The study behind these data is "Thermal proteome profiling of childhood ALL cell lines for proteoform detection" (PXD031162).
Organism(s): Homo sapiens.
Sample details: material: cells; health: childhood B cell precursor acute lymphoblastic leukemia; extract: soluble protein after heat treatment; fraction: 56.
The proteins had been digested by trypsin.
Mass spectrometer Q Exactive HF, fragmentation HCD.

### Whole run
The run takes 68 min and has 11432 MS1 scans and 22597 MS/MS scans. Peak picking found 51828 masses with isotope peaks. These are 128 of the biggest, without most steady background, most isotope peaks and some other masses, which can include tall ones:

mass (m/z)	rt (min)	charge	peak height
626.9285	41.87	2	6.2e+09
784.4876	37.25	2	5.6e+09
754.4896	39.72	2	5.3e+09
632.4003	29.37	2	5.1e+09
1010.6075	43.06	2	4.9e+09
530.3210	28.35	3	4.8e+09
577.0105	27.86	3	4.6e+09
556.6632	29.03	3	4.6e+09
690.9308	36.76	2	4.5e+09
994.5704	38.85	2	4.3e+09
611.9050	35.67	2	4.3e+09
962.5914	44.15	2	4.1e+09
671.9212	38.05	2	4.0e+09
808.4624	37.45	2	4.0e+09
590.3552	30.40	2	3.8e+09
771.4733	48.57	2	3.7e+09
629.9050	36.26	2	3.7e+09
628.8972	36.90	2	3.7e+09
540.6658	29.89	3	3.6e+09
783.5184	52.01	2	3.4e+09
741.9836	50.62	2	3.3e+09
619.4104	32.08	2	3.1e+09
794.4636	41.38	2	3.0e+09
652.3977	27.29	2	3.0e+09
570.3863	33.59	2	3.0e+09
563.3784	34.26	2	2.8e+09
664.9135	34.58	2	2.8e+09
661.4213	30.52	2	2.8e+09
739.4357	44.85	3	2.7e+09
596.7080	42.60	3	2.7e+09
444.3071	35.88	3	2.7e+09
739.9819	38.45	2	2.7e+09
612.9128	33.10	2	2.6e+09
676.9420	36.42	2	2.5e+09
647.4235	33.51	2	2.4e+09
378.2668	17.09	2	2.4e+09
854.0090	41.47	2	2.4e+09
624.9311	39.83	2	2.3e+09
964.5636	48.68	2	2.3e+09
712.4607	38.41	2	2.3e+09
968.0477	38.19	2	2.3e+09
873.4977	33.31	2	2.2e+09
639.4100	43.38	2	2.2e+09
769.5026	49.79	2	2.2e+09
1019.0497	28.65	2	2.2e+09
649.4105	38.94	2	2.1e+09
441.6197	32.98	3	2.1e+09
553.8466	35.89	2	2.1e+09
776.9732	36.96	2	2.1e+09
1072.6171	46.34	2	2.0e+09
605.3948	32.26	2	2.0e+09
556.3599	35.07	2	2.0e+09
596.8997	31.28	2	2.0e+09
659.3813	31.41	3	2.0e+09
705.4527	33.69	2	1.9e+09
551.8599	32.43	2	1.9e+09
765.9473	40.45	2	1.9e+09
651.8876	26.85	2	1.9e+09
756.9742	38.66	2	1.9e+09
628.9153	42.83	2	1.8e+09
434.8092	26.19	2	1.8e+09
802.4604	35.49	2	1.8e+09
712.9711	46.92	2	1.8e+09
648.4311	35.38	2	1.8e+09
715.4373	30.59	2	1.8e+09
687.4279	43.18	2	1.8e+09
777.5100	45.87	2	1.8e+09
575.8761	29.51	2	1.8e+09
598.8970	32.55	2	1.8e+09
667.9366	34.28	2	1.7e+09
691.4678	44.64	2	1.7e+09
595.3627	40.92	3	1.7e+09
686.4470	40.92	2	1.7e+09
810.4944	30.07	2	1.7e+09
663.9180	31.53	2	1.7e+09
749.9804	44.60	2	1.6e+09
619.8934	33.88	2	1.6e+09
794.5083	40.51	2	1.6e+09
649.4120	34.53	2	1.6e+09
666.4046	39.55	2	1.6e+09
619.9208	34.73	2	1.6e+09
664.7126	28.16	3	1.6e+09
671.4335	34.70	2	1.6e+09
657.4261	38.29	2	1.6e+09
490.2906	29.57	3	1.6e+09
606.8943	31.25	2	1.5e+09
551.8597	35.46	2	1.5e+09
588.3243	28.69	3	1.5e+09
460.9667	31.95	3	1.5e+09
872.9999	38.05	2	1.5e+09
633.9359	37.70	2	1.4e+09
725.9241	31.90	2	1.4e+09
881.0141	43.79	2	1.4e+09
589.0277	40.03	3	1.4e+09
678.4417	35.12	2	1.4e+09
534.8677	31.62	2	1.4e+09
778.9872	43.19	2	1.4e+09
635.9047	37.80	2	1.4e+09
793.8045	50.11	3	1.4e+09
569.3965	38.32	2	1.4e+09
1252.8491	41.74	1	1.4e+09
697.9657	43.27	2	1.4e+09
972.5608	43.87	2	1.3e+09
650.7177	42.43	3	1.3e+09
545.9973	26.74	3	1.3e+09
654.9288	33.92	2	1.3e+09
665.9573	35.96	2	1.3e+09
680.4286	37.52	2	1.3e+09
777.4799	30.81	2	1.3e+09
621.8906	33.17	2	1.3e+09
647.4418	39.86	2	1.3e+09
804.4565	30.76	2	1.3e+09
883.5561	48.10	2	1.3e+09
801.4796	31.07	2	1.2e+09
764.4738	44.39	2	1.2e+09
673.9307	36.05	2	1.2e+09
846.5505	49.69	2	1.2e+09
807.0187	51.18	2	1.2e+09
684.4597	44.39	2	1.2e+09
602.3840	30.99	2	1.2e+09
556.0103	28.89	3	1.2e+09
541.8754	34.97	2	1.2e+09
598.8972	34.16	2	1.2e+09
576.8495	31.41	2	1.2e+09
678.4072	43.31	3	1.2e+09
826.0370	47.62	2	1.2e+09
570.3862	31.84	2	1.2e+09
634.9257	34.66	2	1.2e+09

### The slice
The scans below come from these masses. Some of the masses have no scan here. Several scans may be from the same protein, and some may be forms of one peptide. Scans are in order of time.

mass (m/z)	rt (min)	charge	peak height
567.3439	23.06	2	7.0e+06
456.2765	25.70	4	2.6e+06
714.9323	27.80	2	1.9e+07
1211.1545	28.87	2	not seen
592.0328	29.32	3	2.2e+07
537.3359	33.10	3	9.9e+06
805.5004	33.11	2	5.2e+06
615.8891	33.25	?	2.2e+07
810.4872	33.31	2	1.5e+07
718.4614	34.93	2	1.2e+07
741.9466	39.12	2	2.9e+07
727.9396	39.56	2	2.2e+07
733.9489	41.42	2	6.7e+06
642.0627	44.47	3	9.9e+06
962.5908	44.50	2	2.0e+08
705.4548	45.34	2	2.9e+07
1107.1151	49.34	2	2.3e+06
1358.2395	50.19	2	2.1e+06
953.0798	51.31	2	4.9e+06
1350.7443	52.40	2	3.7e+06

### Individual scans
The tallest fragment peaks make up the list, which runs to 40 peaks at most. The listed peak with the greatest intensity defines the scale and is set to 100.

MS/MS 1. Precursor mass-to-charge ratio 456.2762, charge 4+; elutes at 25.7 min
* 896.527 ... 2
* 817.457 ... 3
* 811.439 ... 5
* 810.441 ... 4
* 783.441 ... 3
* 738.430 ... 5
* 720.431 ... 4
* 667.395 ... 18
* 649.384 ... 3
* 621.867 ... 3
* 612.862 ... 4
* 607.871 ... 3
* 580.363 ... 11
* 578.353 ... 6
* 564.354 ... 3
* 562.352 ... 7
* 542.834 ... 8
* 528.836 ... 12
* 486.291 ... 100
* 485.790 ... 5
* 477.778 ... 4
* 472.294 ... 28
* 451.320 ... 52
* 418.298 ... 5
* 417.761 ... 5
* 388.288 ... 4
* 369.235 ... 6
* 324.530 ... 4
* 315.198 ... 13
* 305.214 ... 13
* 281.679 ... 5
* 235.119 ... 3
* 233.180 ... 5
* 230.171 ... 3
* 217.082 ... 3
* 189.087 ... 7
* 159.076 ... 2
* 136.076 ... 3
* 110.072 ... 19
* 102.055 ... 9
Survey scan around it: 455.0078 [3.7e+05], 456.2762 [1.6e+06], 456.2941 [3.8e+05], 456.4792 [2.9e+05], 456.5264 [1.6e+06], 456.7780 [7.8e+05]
What each peak is:
mz,ion
451.32,y1
580.36,y2
667.40,y3
738.43,y4
418.30,b1
369.24,b3²⁺
417.76,b4²⁺
486.29,b5²⁺
324.53,b5³⁺
542.83,b6²⁺
578.35,b7²⁺
621.87,b8²⁺
562.35,y2-H2O
281.68,y2-H2O²⁺
649.38,y3-H2O
485.79,y6-H2O²⁺
720.43,b3-NH3
477.78,b5-NH3²⁺
612.86,b8-H2O²⁺
159.08,int AS
189.09,int SE-CO
217.08,int SE
235.12,int PH
102.06,immonium E
110.07,immonium H
136.08,immonium Y
305.21,intact tag
Sequence: [+304.2071]-LYRPHLASEK[+304.2071]
Estimated probability: 99%

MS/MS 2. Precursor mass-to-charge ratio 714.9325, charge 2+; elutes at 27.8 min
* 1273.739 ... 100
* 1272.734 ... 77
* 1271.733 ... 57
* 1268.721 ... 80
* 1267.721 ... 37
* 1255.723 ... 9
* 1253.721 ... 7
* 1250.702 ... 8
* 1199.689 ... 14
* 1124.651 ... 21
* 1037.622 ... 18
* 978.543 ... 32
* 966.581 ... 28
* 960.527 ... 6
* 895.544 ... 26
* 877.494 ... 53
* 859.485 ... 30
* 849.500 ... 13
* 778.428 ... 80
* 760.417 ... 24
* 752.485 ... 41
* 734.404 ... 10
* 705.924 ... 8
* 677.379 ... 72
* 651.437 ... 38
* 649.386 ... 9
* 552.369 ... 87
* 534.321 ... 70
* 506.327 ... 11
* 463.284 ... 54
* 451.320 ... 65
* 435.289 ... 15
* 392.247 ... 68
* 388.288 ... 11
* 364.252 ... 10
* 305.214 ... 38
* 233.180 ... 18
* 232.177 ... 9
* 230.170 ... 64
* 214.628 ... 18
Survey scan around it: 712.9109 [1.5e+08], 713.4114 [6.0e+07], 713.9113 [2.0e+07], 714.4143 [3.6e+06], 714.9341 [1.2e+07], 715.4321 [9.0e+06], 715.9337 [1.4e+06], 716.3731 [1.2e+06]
What each peak is:
mz,ion
451.32,y1
552.37,y2
651.44,y3
752.49,y4
895.54,y5
966.58,y6
1037.62,y7
392.25,b1
463.28,b2
534.32,b3
677.38,b4
778.43,b5
877.49,b6
978.54,b7
760.42,b5-H2O
859.49,b6-H2O
960.53,b7-H2O
364.25,a1
435.29,a2
506.33,a3
649.39,a4
849.50,a6
705.92,parent-H2O²⁺
305.21,intact tag
Sequence: [+304.2071]-SAAE[+14.0157]TVTK[+304.2071]
Estimated probability: 90%

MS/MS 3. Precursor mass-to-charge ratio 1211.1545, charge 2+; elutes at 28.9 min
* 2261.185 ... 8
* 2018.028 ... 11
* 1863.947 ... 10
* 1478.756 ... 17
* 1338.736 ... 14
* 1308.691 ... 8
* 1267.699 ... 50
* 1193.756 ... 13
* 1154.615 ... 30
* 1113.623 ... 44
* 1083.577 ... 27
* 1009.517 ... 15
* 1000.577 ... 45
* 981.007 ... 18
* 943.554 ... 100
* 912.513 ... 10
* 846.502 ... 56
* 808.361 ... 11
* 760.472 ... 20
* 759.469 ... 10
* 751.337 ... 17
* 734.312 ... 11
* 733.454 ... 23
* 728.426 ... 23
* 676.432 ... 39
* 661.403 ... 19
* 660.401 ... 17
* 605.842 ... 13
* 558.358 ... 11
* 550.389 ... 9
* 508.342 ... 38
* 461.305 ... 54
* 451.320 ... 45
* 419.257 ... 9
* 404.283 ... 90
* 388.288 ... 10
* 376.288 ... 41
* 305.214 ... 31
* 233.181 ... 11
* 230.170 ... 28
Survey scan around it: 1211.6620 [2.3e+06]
What each peak is:
mz,ion
451.32,y1
508.34,y2
676.43,y4
733.45,y5
846.50,y6
943.55,y7
1000.58,y8
1113.62,y9
605.84,y10²⁺
1267.70,y11
1338.74,y12
1863.95,y18
981.01,y19²⁺
2018.03,y20
1009.52,y20²⁺
404.28,b1
461.31,b2
558.36,b3
728.43,b5
912.51,b7
1083.58,b9
1154.62,b10
1308.69,b12
1478.76,b14
376.29,a1
305.21,intact tag
Sequence: [+304.2071]-VGPP[+15.9949]GPSGNAGPP[+15.9949]GPP[+15.9949]GPAGK[+304.2071]
Estimated probability: 75%

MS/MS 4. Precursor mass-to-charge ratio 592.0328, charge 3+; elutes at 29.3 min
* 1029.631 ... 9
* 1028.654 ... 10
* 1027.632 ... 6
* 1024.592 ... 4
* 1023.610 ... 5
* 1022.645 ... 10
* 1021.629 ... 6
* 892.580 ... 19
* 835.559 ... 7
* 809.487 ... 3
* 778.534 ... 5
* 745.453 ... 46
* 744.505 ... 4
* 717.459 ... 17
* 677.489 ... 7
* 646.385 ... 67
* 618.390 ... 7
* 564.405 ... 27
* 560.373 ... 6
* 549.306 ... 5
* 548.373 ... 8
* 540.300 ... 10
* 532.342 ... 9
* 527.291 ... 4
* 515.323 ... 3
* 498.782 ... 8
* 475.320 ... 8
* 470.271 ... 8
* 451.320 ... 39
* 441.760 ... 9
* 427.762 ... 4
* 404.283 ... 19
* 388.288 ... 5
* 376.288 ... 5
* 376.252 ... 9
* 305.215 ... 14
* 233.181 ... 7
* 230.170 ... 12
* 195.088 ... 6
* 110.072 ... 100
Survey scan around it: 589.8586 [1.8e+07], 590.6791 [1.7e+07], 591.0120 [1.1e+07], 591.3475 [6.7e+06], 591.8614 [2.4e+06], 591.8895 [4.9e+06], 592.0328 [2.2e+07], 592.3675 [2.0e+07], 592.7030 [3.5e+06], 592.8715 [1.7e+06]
What each peak is:
mz,ion
451.32,y1
564.41,y2
677.49,y3
778.53,y4
835.56,y5
892.58,y6
1029.63,y7
515.32,y7²⁺
404.28,b1
475.32,b2
532.34,b3
646.39,b4
745.45,b5
441.76,b6²⁺
470.27,b7²⁺
498.78,b8²⁺
549.31,b9²⁺
540.30,b9-H2O²⁺
376.29,a1
618.39,a4
717.46,a5
195.09,int HG
110.07,immonium H
305.22,intact tag
Sequence: [+304.2071]-VAGNVHGGTILK[+304.2071]
Estimated probability: 99%

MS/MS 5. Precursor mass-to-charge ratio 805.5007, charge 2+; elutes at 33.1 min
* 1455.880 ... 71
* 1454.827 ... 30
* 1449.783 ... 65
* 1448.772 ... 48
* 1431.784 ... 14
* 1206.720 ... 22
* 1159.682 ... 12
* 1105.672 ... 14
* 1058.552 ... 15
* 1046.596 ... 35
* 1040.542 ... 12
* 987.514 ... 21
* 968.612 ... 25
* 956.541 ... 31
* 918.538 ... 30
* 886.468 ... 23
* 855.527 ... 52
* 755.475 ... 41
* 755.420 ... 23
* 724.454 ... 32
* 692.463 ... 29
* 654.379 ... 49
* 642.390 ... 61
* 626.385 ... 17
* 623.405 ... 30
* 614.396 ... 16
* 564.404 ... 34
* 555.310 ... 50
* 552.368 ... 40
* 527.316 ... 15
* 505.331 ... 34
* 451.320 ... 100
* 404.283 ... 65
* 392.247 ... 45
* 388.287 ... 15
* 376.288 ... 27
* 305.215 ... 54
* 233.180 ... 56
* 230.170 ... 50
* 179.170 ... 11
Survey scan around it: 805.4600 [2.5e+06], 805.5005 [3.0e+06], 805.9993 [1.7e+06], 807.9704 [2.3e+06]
What each peak is:
mz,ion
451.32,y1
564.40,y2
692.46,y3
855.53,y4
968.61,y5
1105.67,y6
1206.72,y7
404.28,b1
505.33,b2
642.39,b3
755.48,b4
918.54,b5
1046.60,b6
1159.68,b7
376.29,a1
614.40,a3
305.22,intact tag
Sequence: [+304.2071]-VTHLYQLK[+304.2071]
Estimated probability: 99%

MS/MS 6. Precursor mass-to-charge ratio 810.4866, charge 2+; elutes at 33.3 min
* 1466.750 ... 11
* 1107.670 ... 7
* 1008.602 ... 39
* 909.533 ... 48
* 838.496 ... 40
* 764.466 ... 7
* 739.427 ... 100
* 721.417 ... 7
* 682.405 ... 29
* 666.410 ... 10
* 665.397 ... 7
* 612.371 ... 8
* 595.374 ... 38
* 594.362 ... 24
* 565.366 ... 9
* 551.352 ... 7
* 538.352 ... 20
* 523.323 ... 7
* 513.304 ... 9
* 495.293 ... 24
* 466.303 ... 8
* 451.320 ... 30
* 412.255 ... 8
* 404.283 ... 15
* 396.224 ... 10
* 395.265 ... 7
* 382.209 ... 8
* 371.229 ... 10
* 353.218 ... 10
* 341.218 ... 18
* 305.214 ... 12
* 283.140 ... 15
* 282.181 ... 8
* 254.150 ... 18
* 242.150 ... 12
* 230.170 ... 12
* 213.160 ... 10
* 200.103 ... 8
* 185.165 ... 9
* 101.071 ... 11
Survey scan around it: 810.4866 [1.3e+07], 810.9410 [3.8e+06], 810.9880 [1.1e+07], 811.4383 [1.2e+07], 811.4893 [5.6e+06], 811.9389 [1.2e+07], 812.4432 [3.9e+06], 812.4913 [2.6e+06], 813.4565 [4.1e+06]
What each peak is:
mz,ion
451.32,y1
538.35,y2
595.37,y3
682.41,y4
739.43,y5
838.50,y6
909.53,y7
1008.60,y8
1107.67,y9
213.16,b2
341.22,b3
412.26,b4
513.30,b5
612.37,b6
721.42,y5-H2O
495.29,b5-H2O
594.36,b6-H2O
764.47,b8-H2O
185.17,a2
200.10,int QA
242.15,int LQ
371.23,int ATVV
101.07,immonium Q
305.21,intact tag
Sequence: VLQATVVAVGSGSK[+304.2071]
Estimated probability: 99%

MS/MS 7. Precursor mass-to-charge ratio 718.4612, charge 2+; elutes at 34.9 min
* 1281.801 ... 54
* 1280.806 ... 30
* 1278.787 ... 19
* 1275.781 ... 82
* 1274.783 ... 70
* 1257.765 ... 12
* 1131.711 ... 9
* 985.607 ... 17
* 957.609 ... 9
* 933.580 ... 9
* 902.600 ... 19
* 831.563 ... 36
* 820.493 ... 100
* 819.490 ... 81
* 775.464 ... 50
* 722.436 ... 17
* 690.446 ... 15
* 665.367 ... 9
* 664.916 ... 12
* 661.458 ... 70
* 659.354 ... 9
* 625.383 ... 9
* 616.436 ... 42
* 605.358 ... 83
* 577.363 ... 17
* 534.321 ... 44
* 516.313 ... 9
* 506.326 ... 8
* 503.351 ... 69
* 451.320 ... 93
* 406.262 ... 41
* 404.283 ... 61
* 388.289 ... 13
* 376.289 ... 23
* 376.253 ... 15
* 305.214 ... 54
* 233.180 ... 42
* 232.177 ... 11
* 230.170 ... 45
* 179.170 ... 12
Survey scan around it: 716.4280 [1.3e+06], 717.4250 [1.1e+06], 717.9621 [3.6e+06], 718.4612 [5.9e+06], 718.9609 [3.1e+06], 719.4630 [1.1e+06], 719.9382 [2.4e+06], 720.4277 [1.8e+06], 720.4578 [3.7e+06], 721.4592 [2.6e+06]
What each peak is:
mz,ion
451.32,y1
661.46,y3
831.56,y5
902.60,y6
406.26,b1
534.32,b2
605.36,b3
775.46,b5
985.61,b7
516.31,b2-H2O
506.33,a2
577.36,a3
957.61,a7
305.21,intact tag
Sequence: [+304.2071]-TQALGPLK[+304.2071]
Estimated probability: 95%

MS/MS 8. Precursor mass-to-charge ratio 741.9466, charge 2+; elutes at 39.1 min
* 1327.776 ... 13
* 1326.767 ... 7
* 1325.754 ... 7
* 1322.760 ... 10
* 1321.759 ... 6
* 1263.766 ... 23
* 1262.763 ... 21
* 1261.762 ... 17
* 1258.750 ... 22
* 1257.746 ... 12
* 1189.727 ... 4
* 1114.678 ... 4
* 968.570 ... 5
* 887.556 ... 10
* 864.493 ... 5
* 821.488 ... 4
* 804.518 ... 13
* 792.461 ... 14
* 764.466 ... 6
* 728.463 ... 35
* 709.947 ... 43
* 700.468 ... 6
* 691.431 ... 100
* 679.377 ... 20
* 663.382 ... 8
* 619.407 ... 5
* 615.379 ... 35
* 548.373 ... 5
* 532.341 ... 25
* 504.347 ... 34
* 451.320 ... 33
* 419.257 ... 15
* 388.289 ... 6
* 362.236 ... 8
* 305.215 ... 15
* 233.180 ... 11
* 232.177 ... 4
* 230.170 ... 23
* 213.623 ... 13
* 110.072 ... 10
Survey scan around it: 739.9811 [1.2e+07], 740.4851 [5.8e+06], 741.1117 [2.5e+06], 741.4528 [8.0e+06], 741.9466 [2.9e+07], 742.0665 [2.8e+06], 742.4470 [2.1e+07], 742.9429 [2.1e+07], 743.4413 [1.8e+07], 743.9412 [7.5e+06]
What each peak is:
mz,ion
451.32,y1
691.43,y3
804.52,y4
362.24,b1
419.26,b2
532.34,b3
679.38,b4
792.46,b5
887.56,y5-CH4SO
615.38,b4-CH4SO
728.46,b5-CH4SO
968.57,b7-CH4SO
504.35,a3
764.47,a5
709.95,parent-CH4SO²⁺
305.22,intact tag
Sequence: [+304.2071]-GGIM[+15.9949]LPE[+14.0157]K[+304.2071]
Estimated probability: 90%

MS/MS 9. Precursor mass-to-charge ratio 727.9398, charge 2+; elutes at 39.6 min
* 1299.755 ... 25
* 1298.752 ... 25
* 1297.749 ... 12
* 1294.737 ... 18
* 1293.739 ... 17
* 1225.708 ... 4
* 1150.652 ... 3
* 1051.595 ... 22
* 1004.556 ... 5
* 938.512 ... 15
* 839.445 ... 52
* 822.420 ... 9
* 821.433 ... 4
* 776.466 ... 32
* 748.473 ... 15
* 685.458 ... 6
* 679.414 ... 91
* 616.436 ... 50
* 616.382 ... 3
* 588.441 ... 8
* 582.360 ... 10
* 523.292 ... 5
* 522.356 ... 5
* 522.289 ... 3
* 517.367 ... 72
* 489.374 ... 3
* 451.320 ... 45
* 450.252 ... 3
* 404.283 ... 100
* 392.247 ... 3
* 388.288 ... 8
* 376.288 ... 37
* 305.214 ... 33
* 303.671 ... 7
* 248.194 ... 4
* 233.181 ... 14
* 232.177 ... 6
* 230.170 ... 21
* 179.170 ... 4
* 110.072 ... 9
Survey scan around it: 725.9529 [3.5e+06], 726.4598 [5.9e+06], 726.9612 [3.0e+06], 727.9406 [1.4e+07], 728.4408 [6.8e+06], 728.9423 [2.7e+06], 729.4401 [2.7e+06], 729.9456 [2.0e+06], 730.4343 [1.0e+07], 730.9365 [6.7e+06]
What each peak is:
mz,ion
451.32,y1
582.36,y2
679.41,y3
839.45,y4
938.51,y5
1051.60,y6
404.28,b1
517.37,b2
616.44,b3
776.47,b4
1004.56,b6
821.43,y4-H2O
822.42,y4-NH3
376.29,a1
489.37,a2
588.44,a3
748.47,a4
305.21,intact tag
Sequence: [+304.2071]-VLVC[+57.0215]PMK[+304.2071]
Estimated probability: 99%

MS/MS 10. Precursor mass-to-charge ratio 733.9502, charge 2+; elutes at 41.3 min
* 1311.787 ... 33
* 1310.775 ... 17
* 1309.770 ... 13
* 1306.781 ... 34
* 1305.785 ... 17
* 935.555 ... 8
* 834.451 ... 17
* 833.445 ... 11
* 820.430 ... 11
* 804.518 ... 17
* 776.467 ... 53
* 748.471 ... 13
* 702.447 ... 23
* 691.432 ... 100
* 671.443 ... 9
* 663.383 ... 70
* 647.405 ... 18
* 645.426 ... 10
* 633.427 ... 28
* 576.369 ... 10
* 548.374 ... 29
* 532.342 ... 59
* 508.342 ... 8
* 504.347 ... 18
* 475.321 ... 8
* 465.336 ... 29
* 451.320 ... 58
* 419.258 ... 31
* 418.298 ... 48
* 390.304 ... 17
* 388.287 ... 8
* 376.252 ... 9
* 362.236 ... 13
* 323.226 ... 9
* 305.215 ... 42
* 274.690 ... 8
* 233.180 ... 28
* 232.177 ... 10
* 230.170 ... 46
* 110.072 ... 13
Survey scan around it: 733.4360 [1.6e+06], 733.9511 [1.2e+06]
Against scan 8, this peptide measures about 15.99 Da lighter. Recurring here: that scan's b1, b2, b3, y1, y3 and y4. Shifted by that mass: scan 8's b4 to 663.38, b5 to 776.47.
What each peak is:
mz,ion
451.32,y1
691.43,y3
804.52,y4
935.56,y5
362.24,b1
419.26,b2
532.34,b3
663.38,b4
776.47,b5
576.37,y2-H2O
504.35,a3
748.47,a5
305.22,intact tag
Sequence: [+304.2071]-GGIMLPE[+14.0157]K[+304.2071]
Estimated probability: 90%

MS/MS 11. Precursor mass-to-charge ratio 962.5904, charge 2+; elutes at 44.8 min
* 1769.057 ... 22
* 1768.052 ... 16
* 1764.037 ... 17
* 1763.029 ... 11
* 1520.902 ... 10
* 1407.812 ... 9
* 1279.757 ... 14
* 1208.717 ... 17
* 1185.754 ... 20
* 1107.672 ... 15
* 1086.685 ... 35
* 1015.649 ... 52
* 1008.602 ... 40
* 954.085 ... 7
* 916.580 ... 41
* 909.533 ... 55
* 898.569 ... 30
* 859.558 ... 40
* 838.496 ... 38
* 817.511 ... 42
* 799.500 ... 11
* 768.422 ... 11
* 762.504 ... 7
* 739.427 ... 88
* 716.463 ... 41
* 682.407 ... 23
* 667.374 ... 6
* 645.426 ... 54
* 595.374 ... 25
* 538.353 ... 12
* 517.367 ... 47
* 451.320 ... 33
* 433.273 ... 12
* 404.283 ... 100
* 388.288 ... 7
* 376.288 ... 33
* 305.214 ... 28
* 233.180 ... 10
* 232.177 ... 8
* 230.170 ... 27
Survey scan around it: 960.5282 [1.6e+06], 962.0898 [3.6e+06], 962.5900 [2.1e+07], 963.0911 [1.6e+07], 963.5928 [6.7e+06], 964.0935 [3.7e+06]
Relative to scan 6, this peptide measures about 304.21 Da heavier. Recurring here: scan 6's y2, y3, y4, y5, y6, y7, y8 and y9. Shifted by that mass: that scan's b2 to 517.37, b3 to 645.43, b4 to 716.46, b5 to 817.51, b6 to 916.58.
What each peak is:
mz,ion
451.32,y1
538.35,y2
595.37,y3
682.41,y4
739.43,y5
838.50,y6
909.53,y7
1008.60,y8
1107.67,y9
1208.72,y10
1279.76,y11
1407.81,y12
1520.90,y13
404.28,b1
517.37,b2
645.43,b3
716.46,b4
817.51,b5
916.58,b6
1015.65,b7
1086.69,b8
1185.75,b9
799.50,b5-H2O
898.57,b6-H2O
376.29,a1
954.09,parent-NH3²⁺
305.21,intact tag
Sequence: [+304.2071]-VLQATVVAVGSGSK[+304.2071]
Estimated probability: 99%

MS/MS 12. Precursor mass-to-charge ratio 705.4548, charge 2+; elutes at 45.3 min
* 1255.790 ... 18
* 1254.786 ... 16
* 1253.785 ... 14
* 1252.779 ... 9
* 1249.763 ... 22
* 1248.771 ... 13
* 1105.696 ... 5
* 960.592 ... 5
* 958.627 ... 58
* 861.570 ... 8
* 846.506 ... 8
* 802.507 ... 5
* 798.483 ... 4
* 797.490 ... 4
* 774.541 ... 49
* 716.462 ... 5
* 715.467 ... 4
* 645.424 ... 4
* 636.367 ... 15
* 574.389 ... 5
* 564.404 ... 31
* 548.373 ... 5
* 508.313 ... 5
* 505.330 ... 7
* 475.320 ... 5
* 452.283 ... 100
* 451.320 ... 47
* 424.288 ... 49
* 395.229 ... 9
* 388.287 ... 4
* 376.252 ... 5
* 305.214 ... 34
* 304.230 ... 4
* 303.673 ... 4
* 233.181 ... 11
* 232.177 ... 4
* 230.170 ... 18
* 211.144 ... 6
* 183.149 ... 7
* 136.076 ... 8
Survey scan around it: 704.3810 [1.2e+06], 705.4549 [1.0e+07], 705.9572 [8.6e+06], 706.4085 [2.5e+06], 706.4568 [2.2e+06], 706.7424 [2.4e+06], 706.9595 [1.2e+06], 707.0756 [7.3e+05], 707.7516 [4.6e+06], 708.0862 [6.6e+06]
What each peak is:
mz,ion
451.32,y1
564.40,y2
774.54,y4
861.57,y5
958.63,y6
452.28,b1
636.37,b3
846.51,b5
424.29,a1
183.15,int PI-CO
211.14,int PI
395.23,int PSPI
508.31,int PSPIL
305.21,intact tag
Sequence: [+304.2071]-FPSPILK[+304.2071]
Estimated probability: 95%

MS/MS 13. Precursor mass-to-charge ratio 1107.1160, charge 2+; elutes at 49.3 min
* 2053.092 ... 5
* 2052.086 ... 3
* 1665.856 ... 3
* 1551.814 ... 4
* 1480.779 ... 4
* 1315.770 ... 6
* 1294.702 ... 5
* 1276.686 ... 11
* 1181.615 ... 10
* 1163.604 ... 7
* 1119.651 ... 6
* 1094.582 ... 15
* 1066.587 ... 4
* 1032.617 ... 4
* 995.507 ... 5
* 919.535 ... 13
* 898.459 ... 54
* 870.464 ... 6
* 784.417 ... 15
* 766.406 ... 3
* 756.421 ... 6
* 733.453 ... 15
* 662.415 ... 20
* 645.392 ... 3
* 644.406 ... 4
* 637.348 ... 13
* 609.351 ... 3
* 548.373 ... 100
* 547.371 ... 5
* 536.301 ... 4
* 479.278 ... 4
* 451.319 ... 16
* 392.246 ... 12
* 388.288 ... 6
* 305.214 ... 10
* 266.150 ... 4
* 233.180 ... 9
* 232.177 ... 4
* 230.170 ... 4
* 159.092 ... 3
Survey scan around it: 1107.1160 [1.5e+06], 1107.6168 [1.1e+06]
What each peak is:
mz,ion
451.32,y1
548.37,y2
662.42,y3
733.45,y4
919.54,y5
1032.62,y6
1119.65,y7
1315.77,y9
392.25,b1
479.28,b2
536.30,b3
637.35,b4
784.42,b5
898.46,b6
995.51,b7
1094.58,b8
1181.62,b9
1294.70,b10
1480.78,b11
1551.81,b12
1665.86,b13
644.41,y3-H2O
645.39,y3-NH3
766.41,b5-H2O
1163.60,b9-H2O
1276.69,b10-H2O
609.35,a4
756.42,a5
870.46,a6
1066.59,a8
159.09,immonium W
305.21,intact tag
Sequence: [+304.2071]-SSGTFNPVSLWANPK[+304.2071]
Estimated probability: 99%

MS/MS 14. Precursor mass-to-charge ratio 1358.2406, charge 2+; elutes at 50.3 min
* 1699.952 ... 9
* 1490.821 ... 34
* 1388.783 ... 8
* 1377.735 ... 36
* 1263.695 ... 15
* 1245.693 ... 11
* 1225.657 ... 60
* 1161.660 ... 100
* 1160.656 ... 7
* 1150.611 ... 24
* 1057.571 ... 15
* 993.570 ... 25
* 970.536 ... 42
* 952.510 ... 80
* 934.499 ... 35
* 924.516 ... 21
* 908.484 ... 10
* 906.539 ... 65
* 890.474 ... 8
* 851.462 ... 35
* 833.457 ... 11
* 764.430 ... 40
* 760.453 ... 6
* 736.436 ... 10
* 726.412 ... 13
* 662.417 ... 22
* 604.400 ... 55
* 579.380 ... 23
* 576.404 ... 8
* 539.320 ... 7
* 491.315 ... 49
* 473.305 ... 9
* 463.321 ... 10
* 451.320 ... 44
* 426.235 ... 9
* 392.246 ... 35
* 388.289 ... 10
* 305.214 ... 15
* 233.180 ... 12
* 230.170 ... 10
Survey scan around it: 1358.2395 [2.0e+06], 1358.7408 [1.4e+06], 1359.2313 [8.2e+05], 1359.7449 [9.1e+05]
What each peak is:
mz,ion
451.32,y1
579.38,y2
726.41,y3
970.54,y5
1057.57,y6
1225.66,y8
392.25,b1
491.32,b2
604.40,b3
764.43,b4
851.46,b5
952.51,b6
1150.61,b8
1263.70,b9
1377.74,b10
1490.82,b11
662.42,y3-CH4SO
906.54,y5-CH4SO
993.57,y6-CH4SO
1161.66,y8-CH4SO
1388.78,y10-CH4SO
473.31,b2-H2O
833.46,b5-H2O
934.50,b6-H2O
1245.69,b9-H2O
463.32,a2
576.40,a3
736.44,a4
924.52,a6
426.24,int PTIN
539.32,int PTINI
305.21,intact tag
Sequence: [+304.2071]-SVLC[+57.0215]STPTINIPASPFM[+15.9949]QK[+304.2071]
Estimated probability: 99%

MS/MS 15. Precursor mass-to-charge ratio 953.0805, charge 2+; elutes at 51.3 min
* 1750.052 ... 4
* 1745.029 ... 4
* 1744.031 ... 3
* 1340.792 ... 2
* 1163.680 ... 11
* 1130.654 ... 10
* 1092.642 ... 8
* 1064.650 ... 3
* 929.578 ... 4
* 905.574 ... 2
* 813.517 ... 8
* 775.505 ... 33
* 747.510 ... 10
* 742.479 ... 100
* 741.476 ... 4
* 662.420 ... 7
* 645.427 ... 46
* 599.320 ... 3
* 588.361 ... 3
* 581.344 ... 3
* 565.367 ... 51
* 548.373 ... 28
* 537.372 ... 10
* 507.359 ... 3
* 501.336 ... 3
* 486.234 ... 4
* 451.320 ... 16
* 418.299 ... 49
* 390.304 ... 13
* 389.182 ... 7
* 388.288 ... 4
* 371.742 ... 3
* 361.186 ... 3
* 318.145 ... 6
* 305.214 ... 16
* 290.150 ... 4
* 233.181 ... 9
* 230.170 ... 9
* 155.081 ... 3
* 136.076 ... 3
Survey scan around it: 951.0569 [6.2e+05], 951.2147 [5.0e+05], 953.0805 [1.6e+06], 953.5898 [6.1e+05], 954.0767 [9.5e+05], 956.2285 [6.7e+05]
What each peak is:
mz,ion
451.32,y1
548.37,y2
645.43,y3
742.48,y4
813.52,y5
1130.65,y8
1340.79,y10
418.30,b1
565.37,b2
662.42,b3
775.51,b4
929.58,b6
1092.64,b7
1163.68,b8
390.30,a1
537.37,a2
747.51,a4
1064.65,a7
155.08,int PG
318.15,int PGY
389.18,int PGYA
486.23,int PGYAP
599.32,int PLPGYA
136.08,immonium Y
305.21,intact tag
Sequence: [+304.2071]-LFPLPGYAPPPK[+304.2071]
Estimated probability: 99%

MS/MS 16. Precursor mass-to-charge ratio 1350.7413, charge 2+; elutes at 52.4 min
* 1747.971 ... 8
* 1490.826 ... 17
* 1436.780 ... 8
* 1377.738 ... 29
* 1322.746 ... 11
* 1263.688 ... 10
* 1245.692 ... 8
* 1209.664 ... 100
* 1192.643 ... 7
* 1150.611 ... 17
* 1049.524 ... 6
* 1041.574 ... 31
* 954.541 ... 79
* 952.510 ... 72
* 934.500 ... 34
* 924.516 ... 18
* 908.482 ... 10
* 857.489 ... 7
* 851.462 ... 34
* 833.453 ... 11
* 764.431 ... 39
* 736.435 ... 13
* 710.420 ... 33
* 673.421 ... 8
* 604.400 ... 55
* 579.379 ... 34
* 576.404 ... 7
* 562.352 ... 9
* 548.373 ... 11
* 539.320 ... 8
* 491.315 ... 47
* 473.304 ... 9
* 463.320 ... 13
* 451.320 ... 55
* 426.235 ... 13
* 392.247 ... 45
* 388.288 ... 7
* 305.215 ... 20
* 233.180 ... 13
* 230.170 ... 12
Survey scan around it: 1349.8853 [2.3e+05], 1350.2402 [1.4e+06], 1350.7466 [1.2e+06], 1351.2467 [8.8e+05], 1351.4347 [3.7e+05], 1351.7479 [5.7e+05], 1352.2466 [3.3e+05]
What each peak is:
mz,ion
451.32,y1
579.38,y2
710.42,y3
857.49,y4
954.54,y5
1041.57,y6
1209.66,y8
1322.75,y9
1436.78,y10
1747.97,y13
392.25,b1
491.32,b2
604.40,b3
764.43,b4
851.46,b5
952.51,b6
1150.61,b8
1263.69,b9
1377.74,b10
1490.83,b11
562.35,y2-NH3
1192.64,y8-NH3
473.30,b2-H2O
833.45,b5-H2O
934.50,b6-H2O
1245.69,b9-H2O
463.32,a2
576.40,a3
736.44,a4
924.52,a6
426.24,int PTIN
539.32,int PTINI
305.22,intact tag
Sequence: [+304.2071]-SVLC[+57.0215]STPTINIPASPFMQK[+304.2071] at M+1
Estimated probability: 99%

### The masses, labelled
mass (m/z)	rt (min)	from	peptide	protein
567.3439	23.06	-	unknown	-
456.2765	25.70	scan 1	[+304.2071]-LYRPHLASEK[+304.2071]	BTK
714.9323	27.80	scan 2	[+304.2071]-SAAE[+14.0157]TVTK[+304.2071]	HSPE1
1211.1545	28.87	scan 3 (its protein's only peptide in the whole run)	[+304.2071]-VGPP[+15.9949]GPSGNAGPP[+15.9949]GPP[+15.9949]GPAGK[+304.2071] (uncertain)	COL1A1, if the peptide is right (rests on one peptide)
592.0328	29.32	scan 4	[+304.2071]-VAGNVHGGTILK[+304.2071]	ACOT7
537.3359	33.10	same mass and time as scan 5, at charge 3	[+304.2071]-VTHLYQLK[+304.2071]	VPS11
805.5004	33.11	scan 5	[+304.2071]-VTHLYQLK[+304.2071]	VPS11
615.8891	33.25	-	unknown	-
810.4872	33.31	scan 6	VLQATVVAVGSGSK[+304.2071]	HSPE1
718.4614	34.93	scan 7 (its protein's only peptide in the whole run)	[+304.2071]-TQALGPLK[+304.2071]	NCOR2 (rests on one peptide)
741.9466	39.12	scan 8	[+304.2071]-GGIM[+15.9949]LPE[+14.0157]K[+304.2071]	HSPE1
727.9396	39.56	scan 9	[+304.2071]-VLVC[+57.0215]PMK[+304.2071]	RBBP5
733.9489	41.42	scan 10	[+304.2071]-GGIMLPE[+14.0157]K[+304.2071]	HSPE1
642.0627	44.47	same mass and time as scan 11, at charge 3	[+304.2071]-VLQATVVAVGSGSK[+304.2071]	HSPE1
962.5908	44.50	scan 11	[+304.2071]-VLQATVVAVGSGSK[+304.2071]	HSPE1
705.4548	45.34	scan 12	[+304.2071]-FPSPILK[+304.2071]	RBBP5
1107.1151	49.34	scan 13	[+304.2071]-SSGTFNPVSLWANPK[+304.2071]	BCAT1
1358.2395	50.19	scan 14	[+304.2071]-SVLC[+57.0215]STPTINIPASPFM[+15.9949]QK[+304.2071]	PBK
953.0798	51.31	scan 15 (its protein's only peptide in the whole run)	[+304.2071]-LFPLPGYAPPPK[+304.2071]	PIAS2 (rests on one peptide)
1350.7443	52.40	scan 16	[+304.2071]-SVLC[+57.0215]STPTINIPASPFMQK[+304.2071] at M+1	PBK

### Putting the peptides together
- Scans 2, 6, 8, 10 and 11: 3 peptides of 10 kDa heat shock protein, mitochondrial (HSPE1, P61604). These scans cover residues 21-36 and 41-54 of its 102 residues.
- Scans 9 and 12: 2 peptides of Retinoblastoma-binding protein 5 (RBBP5, Q15291). These scans cover residues 106-112 and 123-129 of its 538 residues.